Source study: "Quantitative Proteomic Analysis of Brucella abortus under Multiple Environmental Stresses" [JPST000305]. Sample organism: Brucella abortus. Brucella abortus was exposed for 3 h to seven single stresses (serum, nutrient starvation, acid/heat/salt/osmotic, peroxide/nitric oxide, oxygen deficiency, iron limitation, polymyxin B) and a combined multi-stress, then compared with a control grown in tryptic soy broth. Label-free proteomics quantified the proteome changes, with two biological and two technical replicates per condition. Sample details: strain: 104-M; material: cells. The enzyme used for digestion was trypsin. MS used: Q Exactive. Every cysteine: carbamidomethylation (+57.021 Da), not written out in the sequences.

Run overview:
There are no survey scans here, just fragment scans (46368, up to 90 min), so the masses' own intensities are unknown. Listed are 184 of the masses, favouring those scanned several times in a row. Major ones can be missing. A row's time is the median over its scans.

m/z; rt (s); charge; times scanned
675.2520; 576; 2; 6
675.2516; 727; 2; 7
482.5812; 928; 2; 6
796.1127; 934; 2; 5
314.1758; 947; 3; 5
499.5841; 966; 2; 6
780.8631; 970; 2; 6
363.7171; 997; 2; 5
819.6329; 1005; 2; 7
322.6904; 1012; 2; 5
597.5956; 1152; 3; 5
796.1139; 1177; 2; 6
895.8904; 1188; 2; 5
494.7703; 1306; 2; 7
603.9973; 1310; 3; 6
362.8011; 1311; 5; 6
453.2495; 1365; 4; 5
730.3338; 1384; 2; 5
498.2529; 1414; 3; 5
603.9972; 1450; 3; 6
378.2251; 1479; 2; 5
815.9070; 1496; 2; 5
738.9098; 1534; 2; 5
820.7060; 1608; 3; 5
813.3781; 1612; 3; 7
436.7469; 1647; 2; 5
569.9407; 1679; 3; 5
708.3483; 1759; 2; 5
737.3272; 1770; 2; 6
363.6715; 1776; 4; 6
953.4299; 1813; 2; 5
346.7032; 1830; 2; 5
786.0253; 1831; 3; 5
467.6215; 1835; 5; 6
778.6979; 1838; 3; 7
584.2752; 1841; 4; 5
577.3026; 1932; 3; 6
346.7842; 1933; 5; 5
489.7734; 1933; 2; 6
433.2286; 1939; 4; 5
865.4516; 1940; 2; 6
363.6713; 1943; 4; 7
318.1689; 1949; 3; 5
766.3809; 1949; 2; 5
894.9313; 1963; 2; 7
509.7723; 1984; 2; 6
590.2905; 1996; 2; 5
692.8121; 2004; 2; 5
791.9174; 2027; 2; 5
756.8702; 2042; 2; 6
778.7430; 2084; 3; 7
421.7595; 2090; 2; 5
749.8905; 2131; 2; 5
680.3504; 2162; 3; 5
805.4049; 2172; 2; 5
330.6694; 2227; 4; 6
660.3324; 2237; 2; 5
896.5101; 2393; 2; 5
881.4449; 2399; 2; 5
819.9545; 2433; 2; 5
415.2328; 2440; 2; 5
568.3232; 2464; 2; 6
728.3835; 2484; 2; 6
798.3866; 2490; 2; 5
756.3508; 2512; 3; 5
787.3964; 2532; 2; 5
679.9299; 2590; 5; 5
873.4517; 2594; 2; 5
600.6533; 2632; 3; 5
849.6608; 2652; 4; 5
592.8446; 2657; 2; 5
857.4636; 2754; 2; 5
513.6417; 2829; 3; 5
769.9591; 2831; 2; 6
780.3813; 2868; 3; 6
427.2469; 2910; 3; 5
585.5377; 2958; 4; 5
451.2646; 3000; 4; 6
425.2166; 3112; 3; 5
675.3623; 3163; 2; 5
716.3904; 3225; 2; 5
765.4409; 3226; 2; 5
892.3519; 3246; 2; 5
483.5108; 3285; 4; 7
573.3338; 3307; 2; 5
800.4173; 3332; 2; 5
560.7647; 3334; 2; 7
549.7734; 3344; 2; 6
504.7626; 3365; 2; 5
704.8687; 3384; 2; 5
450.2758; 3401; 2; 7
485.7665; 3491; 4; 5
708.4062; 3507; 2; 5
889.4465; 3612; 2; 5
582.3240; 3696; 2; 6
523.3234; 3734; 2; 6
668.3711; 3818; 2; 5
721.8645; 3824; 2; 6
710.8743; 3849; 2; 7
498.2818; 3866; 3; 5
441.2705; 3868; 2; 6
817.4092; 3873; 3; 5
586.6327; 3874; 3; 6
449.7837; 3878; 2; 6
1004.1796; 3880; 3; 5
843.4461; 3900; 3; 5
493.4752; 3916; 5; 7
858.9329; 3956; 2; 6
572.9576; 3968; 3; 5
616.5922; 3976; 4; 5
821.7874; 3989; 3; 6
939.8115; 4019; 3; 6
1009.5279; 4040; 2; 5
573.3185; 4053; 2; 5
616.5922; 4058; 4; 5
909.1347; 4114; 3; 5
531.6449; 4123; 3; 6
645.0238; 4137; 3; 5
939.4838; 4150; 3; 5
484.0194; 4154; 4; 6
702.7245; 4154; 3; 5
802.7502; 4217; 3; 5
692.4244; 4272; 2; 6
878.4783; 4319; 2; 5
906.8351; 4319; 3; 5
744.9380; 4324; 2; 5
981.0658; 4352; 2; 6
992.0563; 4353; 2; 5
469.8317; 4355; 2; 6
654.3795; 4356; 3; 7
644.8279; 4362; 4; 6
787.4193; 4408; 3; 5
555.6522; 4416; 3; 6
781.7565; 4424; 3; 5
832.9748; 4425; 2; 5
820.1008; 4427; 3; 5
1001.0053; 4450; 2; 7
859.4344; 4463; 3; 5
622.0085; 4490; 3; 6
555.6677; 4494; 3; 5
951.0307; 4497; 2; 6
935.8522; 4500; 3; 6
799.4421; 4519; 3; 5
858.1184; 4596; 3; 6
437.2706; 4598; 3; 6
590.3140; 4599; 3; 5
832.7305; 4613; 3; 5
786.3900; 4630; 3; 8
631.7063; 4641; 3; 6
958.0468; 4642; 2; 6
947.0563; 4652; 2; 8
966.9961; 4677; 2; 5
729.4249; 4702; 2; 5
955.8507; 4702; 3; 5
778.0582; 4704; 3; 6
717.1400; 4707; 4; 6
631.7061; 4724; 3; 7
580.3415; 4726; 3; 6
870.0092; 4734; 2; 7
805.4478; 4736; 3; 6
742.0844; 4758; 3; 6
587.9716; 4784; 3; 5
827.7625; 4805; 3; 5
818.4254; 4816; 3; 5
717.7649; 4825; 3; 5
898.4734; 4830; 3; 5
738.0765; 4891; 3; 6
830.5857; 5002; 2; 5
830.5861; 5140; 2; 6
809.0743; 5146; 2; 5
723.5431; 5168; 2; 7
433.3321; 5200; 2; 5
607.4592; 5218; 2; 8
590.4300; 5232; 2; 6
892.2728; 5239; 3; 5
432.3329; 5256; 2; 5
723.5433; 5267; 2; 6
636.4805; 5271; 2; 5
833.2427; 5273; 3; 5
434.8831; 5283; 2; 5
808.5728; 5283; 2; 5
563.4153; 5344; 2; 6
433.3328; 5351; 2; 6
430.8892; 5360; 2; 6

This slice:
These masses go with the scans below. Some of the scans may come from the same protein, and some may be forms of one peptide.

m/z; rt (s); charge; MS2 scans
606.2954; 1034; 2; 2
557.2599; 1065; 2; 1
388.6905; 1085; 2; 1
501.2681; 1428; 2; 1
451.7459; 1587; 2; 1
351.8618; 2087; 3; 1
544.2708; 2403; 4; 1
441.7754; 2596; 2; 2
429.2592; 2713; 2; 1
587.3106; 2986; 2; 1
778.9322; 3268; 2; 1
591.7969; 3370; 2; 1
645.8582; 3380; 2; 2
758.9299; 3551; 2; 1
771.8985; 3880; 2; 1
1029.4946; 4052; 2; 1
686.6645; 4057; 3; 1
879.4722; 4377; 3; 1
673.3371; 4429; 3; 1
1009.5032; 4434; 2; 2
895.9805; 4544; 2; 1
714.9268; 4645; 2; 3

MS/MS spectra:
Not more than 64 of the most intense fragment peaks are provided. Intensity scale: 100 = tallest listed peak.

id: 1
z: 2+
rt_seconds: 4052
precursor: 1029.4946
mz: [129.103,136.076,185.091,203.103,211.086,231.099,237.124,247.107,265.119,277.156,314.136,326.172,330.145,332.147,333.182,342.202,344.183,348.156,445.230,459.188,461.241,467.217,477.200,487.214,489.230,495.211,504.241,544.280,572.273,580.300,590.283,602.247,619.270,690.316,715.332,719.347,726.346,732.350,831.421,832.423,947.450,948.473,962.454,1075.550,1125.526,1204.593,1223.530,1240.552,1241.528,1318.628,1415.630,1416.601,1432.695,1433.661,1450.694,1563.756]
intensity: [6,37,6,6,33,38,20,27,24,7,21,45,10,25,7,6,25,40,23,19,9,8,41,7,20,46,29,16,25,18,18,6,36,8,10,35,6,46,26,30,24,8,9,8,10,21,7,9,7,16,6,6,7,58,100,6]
Fragment assignments: {"247.11": "y2 +NN", "504.24": "y4 +KE", "619.27": "y5 +D", "732.35": "y6 +L", "831.42": "y7 +V", "962.45": "y8 +M", "1125.53": "y9 +Y", "1240.55": "y10 +D", "1450.69": "y12 +PL", "1563.76": "y13 +L", "265.12": "b2 +YT", "495.21": "b4 +TE", "487.21": "y4-NH3", "602.25": "y5-NH3", "715.33": "y6-NH3", "1223.53": "y10-NH3", "1432.70": "y12-H2O", "1433.66": "y12-NH3", "348.16": "b3-H2O", "477.20": "b4-H2O", "590.28": "b5-H2O", "237.12": "a2", "467.22": "a4", "185.09": "internal-TT-H2O", "203.10": "internal-TT", "231.10": "internal-TE", "314.14": "internal-TTE-H2O", "326.17": "internal-PLD", "332.15": "internal-TTE", "344.18": "internal-TEL", "445.23": "internal-TTEL", "719.35": "internal-PLDYMV", "136.08": "Imm-Y"}
First choice: YTTELPLDYMVLDKENN (0.99)
Protein: Transcriptional regulator, AsnC family (BruAb1_0880, Q57DN8)

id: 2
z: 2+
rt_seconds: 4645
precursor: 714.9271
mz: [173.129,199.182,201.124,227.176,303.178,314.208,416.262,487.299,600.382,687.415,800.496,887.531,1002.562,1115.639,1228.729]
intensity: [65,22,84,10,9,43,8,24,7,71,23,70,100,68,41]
Fragment assignments: {"303.18": "y3 +GAR", "416.26": "y4 +L", "487.30": "y5 +A", "600.38": "y6 +L", "687.42": "y7 +S", "800.50": "y8 +L", "887.53": "y9 +S", "1002.56": "y10 +D", "1115.64": "y11 +L", "1228.73": "y12 +L", "201.12": "b2 +SI", "314.21": "b3 +L", "173.13": "a2", "199.18": "internal-IL-CO", "227.18": "internal-IL"}
First choice: SILLDSLSLALGAR (0.99)
Protein: DNA repair protein RecN (recN, Q57C88)

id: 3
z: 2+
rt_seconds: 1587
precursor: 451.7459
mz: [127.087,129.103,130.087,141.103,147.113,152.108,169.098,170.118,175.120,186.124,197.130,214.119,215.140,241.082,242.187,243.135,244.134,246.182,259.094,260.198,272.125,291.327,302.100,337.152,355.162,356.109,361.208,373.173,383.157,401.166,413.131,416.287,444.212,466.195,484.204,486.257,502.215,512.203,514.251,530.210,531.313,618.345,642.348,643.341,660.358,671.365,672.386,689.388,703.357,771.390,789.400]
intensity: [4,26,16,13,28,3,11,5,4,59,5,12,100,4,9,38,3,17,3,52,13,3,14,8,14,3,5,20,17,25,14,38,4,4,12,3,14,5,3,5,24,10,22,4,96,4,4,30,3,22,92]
Fragment assignments: {"147.11": "y1 +K", "260.20": "y2 +I", "416.29": "y4 +GV", "531.31": "y5 +D", "660.36": "y6 +E", "789.40": "y7 +E", "243.14": "b2 +LE", "129.10": "y1-H2O", "130.09": "y1-NH3", "242.19": "y2-H2O", "642.35": "y6-H2O", "771.39": "y7-H2O", "215.14": "a2", "241.08": "internal-EE-H2O", "259.09": "internal-EE", "272.13": "internal-DGV", "302.10": "internal-EDG", "401.17": "internal-EDGV"}
First choice: LEEDGVIK (0.99)
Protein: Transcriptional regulator, AsnC family (BruAb1_0880, Q57DN8)

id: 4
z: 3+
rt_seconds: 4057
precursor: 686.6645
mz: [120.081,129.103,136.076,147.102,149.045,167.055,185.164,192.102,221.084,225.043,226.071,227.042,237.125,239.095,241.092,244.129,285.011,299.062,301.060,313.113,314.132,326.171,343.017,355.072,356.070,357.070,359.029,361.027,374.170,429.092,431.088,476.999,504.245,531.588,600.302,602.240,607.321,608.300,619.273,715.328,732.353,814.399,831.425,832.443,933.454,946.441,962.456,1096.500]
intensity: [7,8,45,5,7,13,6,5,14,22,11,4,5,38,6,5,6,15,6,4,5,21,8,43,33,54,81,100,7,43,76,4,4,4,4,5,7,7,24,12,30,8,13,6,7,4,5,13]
Same neutral mass as scan 1, in a different charge state and at about the same time. Recurring here: that scan's y4, y5, y6, y7 and y8.
Fragment assignments: {"504.25": "y4", "619.27": "y5 +D", "732.35": "y6 +L", "831.43": "y7 +V", "962.46": "y8 +M", "608.30": "b5", "933.45": "b8 +PLD", "1096.50": "b9 +Y", "602.24": "y5-NH3", "715.33": "y6-NH3", "814.40": "y7-NH3", "237.13": "a2", "326.17": "internal-PLD", "136.08": "Imm-Y"}
First choice: YTTELPLDYMVLDKENN (0.90)
Protein: Transcriptional regulator, AsnC family (BruAb1_0880, Q57DN8)

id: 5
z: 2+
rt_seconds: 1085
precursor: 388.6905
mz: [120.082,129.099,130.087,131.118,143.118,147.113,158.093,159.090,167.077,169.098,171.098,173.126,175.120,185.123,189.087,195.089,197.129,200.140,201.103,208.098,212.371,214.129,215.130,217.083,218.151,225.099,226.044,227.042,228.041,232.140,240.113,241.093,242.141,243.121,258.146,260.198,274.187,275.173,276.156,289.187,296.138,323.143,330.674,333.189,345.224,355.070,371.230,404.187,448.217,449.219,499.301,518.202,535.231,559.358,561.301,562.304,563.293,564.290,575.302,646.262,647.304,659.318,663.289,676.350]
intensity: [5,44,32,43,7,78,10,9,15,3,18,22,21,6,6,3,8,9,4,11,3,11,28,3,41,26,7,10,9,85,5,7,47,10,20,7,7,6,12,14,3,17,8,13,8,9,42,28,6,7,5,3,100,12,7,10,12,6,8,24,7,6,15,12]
Fragment assignments: {"175.12": "y1 +R", "232.14": "y2 +G", "404.19": "y4 +GD", "535.23": "y5 +M", "663.29": "y6 +Q", "158.09": "y1-NH3", "214.13": "y2-H2O", "518.20": "y5-NH3", "646.26": "y6-NH3", "323.14": "y6-H2O++"}
First choice: LQMGDGR (0.99)
Protein: DNA repair protein RecN (recN, Q57C88)

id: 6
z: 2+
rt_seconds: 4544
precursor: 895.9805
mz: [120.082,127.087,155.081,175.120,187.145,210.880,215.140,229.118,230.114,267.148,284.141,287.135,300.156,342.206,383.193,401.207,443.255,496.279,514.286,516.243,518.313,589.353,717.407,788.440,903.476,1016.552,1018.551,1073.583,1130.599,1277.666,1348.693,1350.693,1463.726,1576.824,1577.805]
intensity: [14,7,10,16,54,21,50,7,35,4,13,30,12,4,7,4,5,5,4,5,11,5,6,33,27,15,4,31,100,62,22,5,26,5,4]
Fragment assignments: {"175.12": "y1 +R", "518.31": "y4 +MLV", "589.35": "y5 +A", "717.41": "y6 +Q", "788.44": "y7 +A", "903.48": "y8 +D", "1016.55": "y9 +L", "1073.58": "y10 +G", "1130.60": "y11 +G", "1277.67": "y12 +F", "1348.69": "y13 +A", "1463.73": "y14 +D", "1576.82": "y15 +L", "215.14": "b2 +TL", "443.26": "b4 +LD", "514.29": "b5 +A", "496.28": "b5-H2O", "187.15": "a2", "229.12": "internal-LD", "300.16": "internal-LDA", "342.21": "internal-LLD", "120.08": "Imm-F"}
First choice: TLLDAFGGLDAQAMLVR (0.99)
Protein: DNA repair protein RecN (recN, Q57C88)

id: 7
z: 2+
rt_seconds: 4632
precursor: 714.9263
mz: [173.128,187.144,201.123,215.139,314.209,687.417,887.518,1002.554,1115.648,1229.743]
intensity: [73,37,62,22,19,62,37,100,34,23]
The same precursor as scan 2 and at about the same time. The peaks in common include scan 2's b2, b3, y7, y9, y10 and y11.
Fragment assignments: {"687.42": "y7", "887.52": "y9 +SL", "1002.55": "y10 +D", "1115.65": "y11 +L", "201.12": "b2 +SI", "314.21": "b3 +L", "173.13": "a2"}
First choice: SILLDSLSLALGAR (0.90)
Protein: DNA repair protein RecN (recN, Q57C88)

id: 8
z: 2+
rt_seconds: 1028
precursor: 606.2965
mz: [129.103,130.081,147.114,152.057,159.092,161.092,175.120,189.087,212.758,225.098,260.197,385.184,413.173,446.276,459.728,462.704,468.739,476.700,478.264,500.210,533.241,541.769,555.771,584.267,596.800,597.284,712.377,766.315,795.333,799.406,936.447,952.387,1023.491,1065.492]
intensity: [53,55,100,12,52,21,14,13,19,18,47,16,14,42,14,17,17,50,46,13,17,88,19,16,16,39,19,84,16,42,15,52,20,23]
Fragment assignments: {"147.11": "y1 +K", "260.20": "y2 +L", "446.28": "y3 +W", "712.38": "y5 +HE", "799.41": "y6 +S", "468.74": "y7++ +H", "1023.49": "y8 +S", "555.77": "y9++ +S", "189.09": "b2 +TS", "413.17": "b4 +SH", "500.21": "b5 +S", "766.32": "b7 +HE", "952.39": "b8 +W", "476.70": "b8++", "533.24": "b9++ +L", "129.10": "y1-H2O", "459.73": "y7-H2O++", "161.09": "a2", "385.18": "a4", "597.28": "prec-H2O++", "225.10": "internal-SH", "159.09": "Imm-W"}
First choice: TSSHSHEWLK (0.99)
Protein: Transcriptional regulator, AsnC family (BruAb1_0880, Q57DN8)

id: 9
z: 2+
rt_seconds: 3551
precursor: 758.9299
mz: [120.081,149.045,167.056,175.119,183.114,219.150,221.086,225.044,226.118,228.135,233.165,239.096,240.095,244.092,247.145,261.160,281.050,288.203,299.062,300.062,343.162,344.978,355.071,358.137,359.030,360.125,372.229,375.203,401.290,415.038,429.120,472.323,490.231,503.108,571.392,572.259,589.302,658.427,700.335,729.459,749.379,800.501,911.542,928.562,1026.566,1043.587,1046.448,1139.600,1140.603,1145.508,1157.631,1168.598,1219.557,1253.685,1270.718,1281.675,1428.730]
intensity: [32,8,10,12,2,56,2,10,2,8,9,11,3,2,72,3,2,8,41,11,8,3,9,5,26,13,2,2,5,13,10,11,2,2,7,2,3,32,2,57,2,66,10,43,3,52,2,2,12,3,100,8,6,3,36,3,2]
Fragment assignments: {"175.12": "y1 +R", "288.20": "y2 +L", "401.29": "y3 +L", "472.32": "y4 +A", "571.39": "y5 +V", "658.43": "y6 +S", "729.46": "y7 +A", "800.50": "y8 +A", "928.56": "y9 +Q", "1043.59": "y10 +D", "1157.63": "y11 +N", "1270.72": "y12 +I", "247.15": "b2 +VF", "589.30": "b5 +IND", "911.54": "y9-NH3", "1026.57": "y10-NH3", "1140.60": "y11-NH3", "1253.69": "y12-NH3", "700.34": "b6-NH3", "219.15": "a2", "228.14": "internal-IN", "233.17": "internal-FI-CO", "244.09": "internal-DQ", "261.16": "internal-FI", "343.16": "internal-IND", "358.14": "internal-NDQ", "375.20": "internal-FIN", "490.23": "internal-FIND", "120.08": "Imm-F"}
First choice: VFINDQAASVALLR (0.99)
Protein: DNA repair protein RecN (recN, Q57C88)

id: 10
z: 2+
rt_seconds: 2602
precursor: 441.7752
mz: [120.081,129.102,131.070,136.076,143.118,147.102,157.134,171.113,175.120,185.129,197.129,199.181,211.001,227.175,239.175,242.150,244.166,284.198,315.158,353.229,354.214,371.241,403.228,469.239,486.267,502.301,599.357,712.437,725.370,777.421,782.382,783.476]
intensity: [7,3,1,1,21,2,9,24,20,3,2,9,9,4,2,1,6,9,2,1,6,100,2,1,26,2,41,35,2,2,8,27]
Fragment assignments: {"175.12": "y1 +R", "371.24": "y3 +PV", "486.27": "y4 +D", "599.36": "y5 +L", "712.44": "y6 +I", "783.48": "y7 +A", "171.11": "b2 +VA", "284.20": "b3 +I", "353.23": "y3-H2O", "354.21": "y3-NH3", "469.24": "y4-NH3", "143.12": "a2", "157.13": "internal-AI-CO", "185.13": "internal-AI", "197.13": "internal-PV", "199.18": "internal-IL-CO", "227.18": "internal-IL"}
First choice: VAILDPVR (0.99)
Protein: Transcriptional regulator, AsnC family (BruAb1_0880, Q57DN8)

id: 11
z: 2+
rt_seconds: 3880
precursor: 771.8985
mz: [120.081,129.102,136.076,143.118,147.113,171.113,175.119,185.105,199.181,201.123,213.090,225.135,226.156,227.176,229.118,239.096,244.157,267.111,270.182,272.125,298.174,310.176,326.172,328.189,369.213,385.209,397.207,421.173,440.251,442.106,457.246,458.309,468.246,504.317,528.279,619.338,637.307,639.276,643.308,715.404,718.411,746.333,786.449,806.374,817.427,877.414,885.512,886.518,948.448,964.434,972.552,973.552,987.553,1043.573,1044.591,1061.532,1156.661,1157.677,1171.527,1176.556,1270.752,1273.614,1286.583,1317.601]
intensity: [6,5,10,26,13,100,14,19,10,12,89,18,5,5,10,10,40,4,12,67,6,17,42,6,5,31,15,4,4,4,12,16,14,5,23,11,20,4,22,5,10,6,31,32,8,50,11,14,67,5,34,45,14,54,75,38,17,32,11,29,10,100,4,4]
Fragment assignments: {"147.11": "y1 +K", "310.18": "y2 +Y", "457.25": "y3 +F", "528.28": "y4 +A", "643.31": "y5 +D", "806.37": "y6 +Y", "877.41": "y7 +A", "948.45": "y8 +A", "1061.53": "y9 +I", "1176.56": "y10 +D", "1273.61": "y11 +P", "637.31": "y11++", "171.11": "b2 +VA", "270.18": "b3 +V", "129.10": "y1-H2O", "143.12": "a2", "201.12": "internal-DI-CO", "229.12": "internal-DI", "326.17": "internal-PDI", "397.21": "internal-PDIA", "421.17": "internal-AAYD", "468.25": "internal-PDIAA", "120.08": "Imm-F", "136.08": "Imm-Y"}
First choice: VAVPDIAAYDAFYK (0.99)
Protein: Transcriptional regulator, AsnC family (BruAb1_0880, Q57DN8)
Apparently also in the isolation window: DGVLIASVAQEGLIR, charge 2, m/z 770.94; its peaks: y1 175.12, b3 272.13, b4 385.21, y4 458.31, y7 786.45, y8 885.51, y9 972.55

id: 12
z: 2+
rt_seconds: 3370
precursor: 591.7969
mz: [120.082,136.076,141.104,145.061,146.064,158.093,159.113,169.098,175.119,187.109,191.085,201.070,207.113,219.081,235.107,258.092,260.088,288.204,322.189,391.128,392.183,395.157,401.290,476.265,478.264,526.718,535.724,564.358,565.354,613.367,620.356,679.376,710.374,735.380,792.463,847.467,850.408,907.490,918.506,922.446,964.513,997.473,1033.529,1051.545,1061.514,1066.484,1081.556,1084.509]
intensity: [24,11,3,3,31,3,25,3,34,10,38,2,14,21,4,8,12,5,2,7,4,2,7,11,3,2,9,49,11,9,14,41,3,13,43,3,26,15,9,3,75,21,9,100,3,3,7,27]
Fragment assignments: {"175.12": "y1 +R", "288.20": "y2 +L", "401.29": "y3 +L", "564.36": "y4 +Y", "679.38": "y5 +D", "792.46": "y6 +I", "907.49": "y7 +D", "964.51": "y8 +G", "1051.55": "y9 +S", "219.08": "b2 +MS", "391.13": "b4 +GD", "158.09": "y1-NH3", "1033.53": "y9-H2O", "201.07": "b2-H2O", "258.09": "b3-H2O", "191.09": "a2", "145.06": "internal-SG", "260.09": "internal-SGD", "392.18": "internal-IDY", "136.08": "Imm-Y"}
First choice: MSGDIDYLLR (0.99)
Protein: Transcriptional regulator, AsnC family (BruAb1_0880, Q57DN8)

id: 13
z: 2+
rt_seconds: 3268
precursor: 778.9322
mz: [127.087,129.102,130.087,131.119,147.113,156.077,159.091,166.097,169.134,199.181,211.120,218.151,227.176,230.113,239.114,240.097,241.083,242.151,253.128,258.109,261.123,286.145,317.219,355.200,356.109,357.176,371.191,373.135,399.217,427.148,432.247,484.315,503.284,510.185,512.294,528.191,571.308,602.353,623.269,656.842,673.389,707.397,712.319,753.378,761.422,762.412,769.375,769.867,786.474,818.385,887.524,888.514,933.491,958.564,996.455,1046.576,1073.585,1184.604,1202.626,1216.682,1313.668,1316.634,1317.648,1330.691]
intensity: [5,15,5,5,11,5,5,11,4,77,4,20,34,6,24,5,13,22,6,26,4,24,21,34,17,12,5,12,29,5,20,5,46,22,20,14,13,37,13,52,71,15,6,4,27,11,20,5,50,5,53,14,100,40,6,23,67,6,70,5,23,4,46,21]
Fragment assignments: {"147.11": "y1 +K", "218.15": "y2 +A", "317.22": "y3 +V", "432.25": "y4 +D", "503.28": "y5 +A", "602.35": "y6 +V", "673.39": "y7 +A", "786.47": "y8 +L", "887.52": "y9 +T", "958.56": "y10 +A", "1073.59": "y11 +D", "1202.63": "y12 +E", "1330.69": "y13 +Q", "227.18": "b2 +LL", "129.10": "y1-H2O", "130.09": "y1-NH3", "1313.67": "y13-NH3", "656.84": "y13-H2O++", "753.38": "b7-H2O", "199.18": "a2", "230.11": "internal-QE-CO", "240.10": "internal-QE-H2O", "242.15": "internal-LQ", "258.11": "internal-QE", "357.18": "internal-AVAD", "371.19": "internal-LQE", "373.14": "internal-QED"}
First choice: LLQEDATLAVADVAK (0.99)
Protein: Transcriptional regulator, AsnC family (BruAb1_0880, Q57DN8)
Apparently also in the isolation window: IIDGIIPEPLGGAHR, charge 2, m/z 779.44; its peaks: y7 707.40, y9 933.49, y10 1046.58, y12 1216.68

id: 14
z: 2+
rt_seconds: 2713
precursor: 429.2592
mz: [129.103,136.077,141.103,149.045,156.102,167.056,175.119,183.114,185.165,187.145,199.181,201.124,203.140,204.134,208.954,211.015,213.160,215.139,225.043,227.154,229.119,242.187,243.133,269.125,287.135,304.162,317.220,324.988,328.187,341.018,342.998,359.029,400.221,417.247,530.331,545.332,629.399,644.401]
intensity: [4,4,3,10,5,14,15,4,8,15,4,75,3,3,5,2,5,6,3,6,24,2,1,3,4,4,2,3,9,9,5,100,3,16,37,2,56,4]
Fragment assignments: {"175.12": "y1 +R", "304.16": "y2 +E", "417.25": "y3 +I", "530.33": "y4 +L", "629.40": "y5 +V", "229.12": "b2 +DI", "328.19": "b3 +V", "287.14": "y2-NH3", "400.22": "y3-NH3", "201.12": "a2", "185.17": "internal-IV-CO", "213.16": "internal-IV", "215.14": "internal-IE-CO", "243.13": "internal-IE"}
First choice: DIVLIER (0.99)
Protein: DNA repair protein RecN (recN, Q57C88)

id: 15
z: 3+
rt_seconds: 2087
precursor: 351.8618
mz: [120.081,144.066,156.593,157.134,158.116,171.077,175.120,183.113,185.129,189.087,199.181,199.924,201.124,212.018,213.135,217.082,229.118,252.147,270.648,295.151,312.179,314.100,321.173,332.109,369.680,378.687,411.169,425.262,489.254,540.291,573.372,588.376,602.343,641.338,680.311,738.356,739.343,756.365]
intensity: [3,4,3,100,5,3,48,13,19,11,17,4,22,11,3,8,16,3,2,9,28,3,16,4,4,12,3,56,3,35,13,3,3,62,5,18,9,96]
Fragment assignments: {"175.12": "y1 +R", "312.18": "y2 +H", "156.59": "y2++", "425.26": "y3 +L", "213.14": "y3++", "540.29": "y4 +D", "270.65": "y4++", "641.34": "y5 +T", "321.17": "y5++", "756.37": "y6 +D", "378.69": "y6++", "185.13": "b2 +AL", "295.15": "y2-NH3", "738.36": "y6-H2O", "739.34": "y6-NH3", "369.68": "y6-H2O++", "157.13": "a2", "189.09": "internal-DT-CO", "201.12": "internal-ID-CO", "217.08": "internal-DT", "229.12": "internal-ID", "314.10": "internal-DTD-H2O", "332.11": "internal-DTD"}
First choice: ALIDTDLHR (0.99)
Protein: DNA repair protein RecN (recN, Q57C88)

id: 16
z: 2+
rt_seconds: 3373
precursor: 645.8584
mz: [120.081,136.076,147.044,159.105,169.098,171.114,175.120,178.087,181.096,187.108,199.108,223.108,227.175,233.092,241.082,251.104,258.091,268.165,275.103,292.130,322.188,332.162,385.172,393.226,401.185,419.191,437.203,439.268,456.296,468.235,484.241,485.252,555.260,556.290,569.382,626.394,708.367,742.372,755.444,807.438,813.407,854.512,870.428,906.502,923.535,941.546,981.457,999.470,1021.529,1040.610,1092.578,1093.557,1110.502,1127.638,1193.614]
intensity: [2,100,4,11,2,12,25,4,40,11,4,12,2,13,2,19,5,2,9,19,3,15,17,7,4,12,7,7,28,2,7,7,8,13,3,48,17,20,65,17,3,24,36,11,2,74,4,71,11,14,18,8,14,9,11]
Fragment assignments: {"175.12": "y1 +R", "456.30": "y4 +PAL", "569.38": "y5 +L", "626.39": "y6 +G", "755.44": "y7 +E", "854.51": "y8 +V", "941.55": "y9 +S", "1040.61": "y10 +V", "1127.64": "y11 +S", "251.10": "b2 +YS", "437.20": "b4 +VS", "439.27": "y4-NH3", "923.54": "y9-H2O", "233.09": "b2-H2O", "332.16": "b3-H2O", "419.19": "b4-H2O", "223.11": "a2", "169.10": "internal-PA", "171.11": "internal-GL", "187.11": "internal-SV", "268.17": "internal-GLP", "136.08": "Imm-Y"}
First choice: YSVSVEGLPALR (0.99)
Protein: DNA repair protein RecN (recN, Q57C88)
Apparently also in the isolation window: YQEGAWAYFR, charge 2, m/z 645.80; its peaks: b2 292.13, y2 322.19, y3 485.25, y4 556.29, y5 742.37, y6 813.41, y7 870.43, y8 999.47

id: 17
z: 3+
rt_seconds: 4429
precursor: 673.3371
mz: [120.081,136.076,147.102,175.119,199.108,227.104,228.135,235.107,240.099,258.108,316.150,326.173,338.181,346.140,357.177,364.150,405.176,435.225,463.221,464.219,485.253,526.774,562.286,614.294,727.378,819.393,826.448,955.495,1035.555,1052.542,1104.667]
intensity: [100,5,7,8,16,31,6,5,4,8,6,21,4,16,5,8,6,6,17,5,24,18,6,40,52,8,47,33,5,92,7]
Fragment assignments: {"175.12": "y1 +R", "338.18": "y2 +Y", "485.25": "y3 +F", "614.29": "y4 +E", "727.38": "y5 +I", "826.45": "y6 +V", "955.50": "y7 +E", "1052.54": "y8 +P", "526.77": "y8++", "235.11": "b2 +FS", "364.15": "b3 +E", "463.22": "b4 +V", "562.29": "b5 +V", "819.39": "b7 +QE", "346.14": "b3-H2O", "435.23": "a4", "199.11": "internal-PE-CO", "227.10": "internal-PE", "228.14": "internal-VQ", "240.10": "internal-QE-H2O", "258.11": "internal-QE", "316.15": "internal-SEV", "326.17": "internal-PEV", "357.18": "internal-VQE", "405.18": "internal-QEF", "120.08": "Imm-F", "136.08": "Imm-Y"}
First choice: FSEVVQEFPEVIEFYR (0.99)
Protein: Transcriptional regulator, AsnC family (BruAb1_0880, Q57DN8)

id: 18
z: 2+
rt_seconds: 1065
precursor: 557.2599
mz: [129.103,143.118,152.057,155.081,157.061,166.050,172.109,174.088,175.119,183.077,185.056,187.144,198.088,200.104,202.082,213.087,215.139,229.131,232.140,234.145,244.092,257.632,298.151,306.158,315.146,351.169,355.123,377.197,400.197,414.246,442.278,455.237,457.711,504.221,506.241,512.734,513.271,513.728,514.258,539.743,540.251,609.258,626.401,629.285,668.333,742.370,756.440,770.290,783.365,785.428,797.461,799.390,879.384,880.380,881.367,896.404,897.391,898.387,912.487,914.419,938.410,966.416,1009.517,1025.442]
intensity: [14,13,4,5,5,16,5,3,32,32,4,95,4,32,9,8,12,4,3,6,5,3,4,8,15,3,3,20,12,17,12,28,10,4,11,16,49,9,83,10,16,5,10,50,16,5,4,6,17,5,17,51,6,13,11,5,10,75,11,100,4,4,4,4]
Fragment assignments: {"175.12": "y1 +R", "306.16": "y2 +M", "377.20": "y3 +A", "514.26": "y4 +H", "629.29": "y5 +D", "315.15": "y5++", "742.37": "y6 +I", "799.39": "y7 +G", "400.20": "y7++", "914.42": "y8 +D", "457.71": "y8++", "200.10": "b2 +AQ", "896.40": "y8-H2O", "897.39": "y8-NH3", "1025.44": "y9-NH3", "512.73": "y9-H2O++", "183.08": "b2-NH3", "355.12": "b4-NH3", "172.11": "a2", "244.09": "internal-QD"}
First choice: AQDGIDHAMR (0.99)
Protein: DNA repair protein RecN (recN, Q57C88)

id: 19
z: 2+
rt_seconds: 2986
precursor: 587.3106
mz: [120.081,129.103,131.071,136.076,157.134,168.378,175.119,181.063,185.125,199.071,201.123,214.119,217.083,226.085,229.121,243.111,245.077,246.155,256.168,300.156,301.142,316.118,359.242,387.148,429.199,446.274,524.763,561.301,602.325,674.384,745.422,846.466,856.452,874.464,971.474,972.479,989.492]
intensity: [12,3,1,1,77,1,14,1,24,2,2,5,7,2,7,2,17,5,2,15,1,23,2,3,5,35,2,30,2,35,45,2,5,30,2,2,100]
Fragment assignments: {"175.12": "y1 +R", "246.16": "y2 +A", "359.24": "y3 +L", "446.27": "y4 +S", "561.30": "y5 +D", "674.38": "y6 +L", "745.42": "y7 +A", "874.46": "y8 +E", "989.49": "y9 +D", "300.16": "b3 +AID", "429.20": "b4 +E", "856.45": "y8-H2O", "971.47": "y9-H2O", "157.13": "a2", "201.12": "internal-SL", "217.08": "internal-DE-CO", "229.12": "internal-ID", "245.08": "internal-DE"}
First choice: AIDEALDSLAR (0.99)
Protein: DNA repair protein RecN (recN, Q57C88)

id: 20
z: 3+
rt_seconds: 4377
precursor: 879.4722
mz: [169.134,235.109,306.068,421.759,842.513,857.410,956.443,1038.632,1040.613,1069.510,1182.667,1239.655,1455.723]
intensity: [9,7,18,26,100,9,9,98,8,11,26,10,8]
Fragment assignments: {"842.51": "y8", "421.76": "y8++", "1038.63": "y10 +PV", "1182.67": "y12 +GS", "956.44": "b10", "1069.51": "b11 +L"}
First choice: IAGDVNEAGELLSGQGSPVPSLASLVR (0.60)
Protein: DNA repair protein RecN (recN, Q57C88), if the peptide is right

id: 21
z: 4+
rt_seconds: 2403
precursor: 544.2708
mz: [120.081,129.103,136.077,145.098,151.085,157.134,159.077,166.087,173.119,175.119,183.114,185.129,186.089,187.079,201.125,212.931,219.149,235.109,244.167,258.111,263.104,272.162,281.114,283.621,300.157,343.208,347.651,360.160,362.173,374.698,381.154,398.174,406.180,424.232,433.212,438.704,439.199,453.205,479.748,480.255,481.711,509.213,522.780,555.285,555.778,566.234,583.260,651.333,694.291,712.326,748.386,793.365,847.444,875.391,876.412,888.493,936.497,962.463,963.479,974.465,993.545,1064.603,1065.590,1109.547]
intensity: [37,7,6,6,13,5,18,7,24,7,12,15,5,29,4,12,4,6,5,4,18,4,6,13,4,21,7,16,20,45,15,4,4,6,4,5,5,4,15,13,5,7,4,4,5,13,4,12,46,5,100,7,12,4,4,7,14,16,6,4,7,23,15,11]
Fragment assignments: {"175.12": "y1 +R", "343.21": "y3 +PA", "651.33": "y6 +GNH", "748.39": "y7 +P", "374.70": "y7++", "847.44": "y8 +V", "424.23": "y8++", "1109.55": "y10 +FD", "555.29": "y10++", "381.15": "b4", "509.21": "b5 +Q", "566.23": "b6 +G", "283.62": "b6++", "694.29": "b7 +Q", "347.65": "b7++", "793.37": "b8 +V", "438.70": "b9-H2O++", "439.20": "b9-NH3++", "183.11": "internal-VT-H2O", "186.09": "internal-QG", "201.13": "internal-VT", "235.11": "internal-FD-CO", "263.10": "internal-FD", "272.16": "internal-VTA", "362.17": "internal-VFD", "433.21": "internal-AVFD", "120.08": "Imm-F"}
First choice: HGADQGQVTAVFDVPGNHPAR as its M+1 isotope (0.99)
Protein: DNA repair protein RecN (recN, Q57C88)

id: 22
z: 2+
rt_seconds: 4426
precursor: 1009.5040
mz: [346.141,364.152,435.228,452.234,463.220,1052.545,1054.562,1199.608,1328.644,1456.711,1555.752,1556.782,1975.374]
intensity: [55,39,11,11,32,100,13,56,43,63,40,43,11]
The same neutral mass as scan 17, in a different charge state and at about the same time. Recurring here: that scan's b3, b4 and y8.
Fragment assignments: {"1052.55": "y8", "1199.61": "y9 +F", "1328.64": "y10 +E", "1456.71": "y11 +Q", "1555.75": "y12 +V", "364.15": "b3 +FSE", "463.22": "b4 +V", "346.14": "b3-H2O"}
First choice: FSEVVQEFPEVIEFYR (0.90)
Protein: Transcriptional regulator, AsnC family (BruAb1_0880, Q57DN8)

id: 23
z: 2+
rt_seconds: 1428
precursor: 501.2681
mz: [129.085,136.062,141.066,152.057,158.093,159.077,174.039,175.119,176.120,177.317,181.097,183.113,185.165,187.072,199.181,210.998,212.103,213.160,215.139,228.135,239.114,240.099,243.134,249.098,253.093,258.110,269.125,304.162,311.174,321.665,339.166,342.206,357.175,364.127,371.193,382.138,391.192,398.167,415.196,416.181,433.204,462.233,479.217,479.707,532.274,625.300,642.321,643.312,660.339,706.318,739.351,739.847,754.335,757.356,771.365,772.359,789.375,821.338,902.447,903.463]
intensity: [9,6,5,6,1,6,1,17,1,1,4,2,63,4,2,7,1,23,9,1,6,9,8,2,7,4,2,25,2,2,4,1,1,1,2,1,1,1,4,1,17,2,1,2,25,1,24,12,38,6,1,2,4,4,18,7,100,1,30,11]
Fragment assignments: {"175.12": "y1 +R", "304.16": "y2 +E", "433.20": "y3 +E", "532.27": "y4 +V", "660.34": "y5 +Q", "789.38": "y6 +E", "213.16": "b2 +VL", "342.21": "b3 +E", "158.09": "y1-NH3", "415.20": "y3-H2O", "416.18": "y3-NH3", "642.32": "y5-H2O", "643.31": "y5-NH3", "321.67": "y5-H2O++", "771.37": "y6-H2O", "185.17": "a2", "215.14": "internal-LE-CO", "228.14": "internal-QV", "240.10": "internal-EQ-H2O", "243.13": "internal-LE", "258.11": "internal-EQ", "339.17": "internal-EQV-H2O", "357.18": "internal-EQV", "371.19": "internal-LEQ"}
First choice: VLEQVEER (0.99)
Protein: DNA repair protein RecN (recN, Q57C88)

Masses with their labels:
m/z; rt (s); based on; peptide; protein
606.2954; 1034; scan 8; TSSHSHEWLK; Transcriptional regulator, AsnC family (Q57DN8)
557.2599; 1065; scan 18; AQDGIDHAMR; recN
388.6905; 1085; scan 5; LQMGDGR; recN
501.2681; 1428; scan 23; VLEQVEER; recN
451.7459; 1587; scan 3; LEEDGVIK; Transcriptional regulator, AsnC family (Q57DN8)
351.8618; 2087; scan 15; ALIDTDLHR; recN
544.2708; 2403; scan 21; HGADQGQVTAVFDVPGNHPAR as its M+1 isotope; recN
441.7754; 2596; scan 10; VAILDPVR; Transcriptional regulator, AsnC family (Q57DN8)
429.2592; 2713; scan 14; DIVLIER; recN
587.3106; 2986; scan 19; AIDEALDSLAR; recN
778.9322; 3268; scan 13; LLQEDATLAVADVAK; Transcriptional regulator, AsnC family (Q57DN8)
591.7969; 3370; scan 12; MSGDIDYLLR; Transcriptional regulator, AsnC family (Q57DN8)
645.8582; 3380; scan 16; YSVSVEGLPALR; recN
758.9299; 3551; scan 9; VFINDQAASVALLR; recN
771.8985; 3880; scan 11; VAVPDIAAYDAFYK; Transcriptional regulator, AsnC family (Q57DN8)
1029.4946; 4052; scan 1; YTTELPLDYMVLDKENN; Transcriptional regulator, AsnC family (Q57DN8)
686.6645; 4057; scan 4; YTTELPLDYMVLDKENN; Transcriptional regulator, AsnC family (Q57DN8)
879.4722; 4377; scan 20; IAGDVNEAGELLSGQGSPVPSLASLVR (uncertain); recN, if the peptide is right
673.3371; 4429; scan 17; FSEVVQEFPEVIEFYR; Transcriptional regulator, AsnC family (Q57DN8)
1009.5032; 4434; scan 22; FSEVVQEFPEVIEFYR; Transcriptional regulator, AsnC family (Q57DN8)
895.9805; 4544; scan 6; TLLDAFGGLDAQAMLVR; recN
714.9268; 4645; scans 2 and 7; SILLDSLSLALGAR; recN

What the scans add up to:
- Scans 1, 3, 4, 8, 10, 11, 12, 13, 17 and 22: 8 peptides of Transcriptional regulator, AsnC family (BruAb1_0880, Q57DN8). These scans cover residues 11-25, 41-48, 51-58, 71-80, 82-121 and 143-159 of its 159 residues.
- Scans 2, 5, 6, 7, 9, 14, 15, 16, 18, 19, 21 and 23: 11 peptides of DNA repair protein RecN (recN, Q57C88). These scans cover residues 9-15, 36-49, 57-77, 96-102, 105-118, 135-160, 268-288, 296-303 and 314-325 of its 559 residues. Scan 20 may belong here too.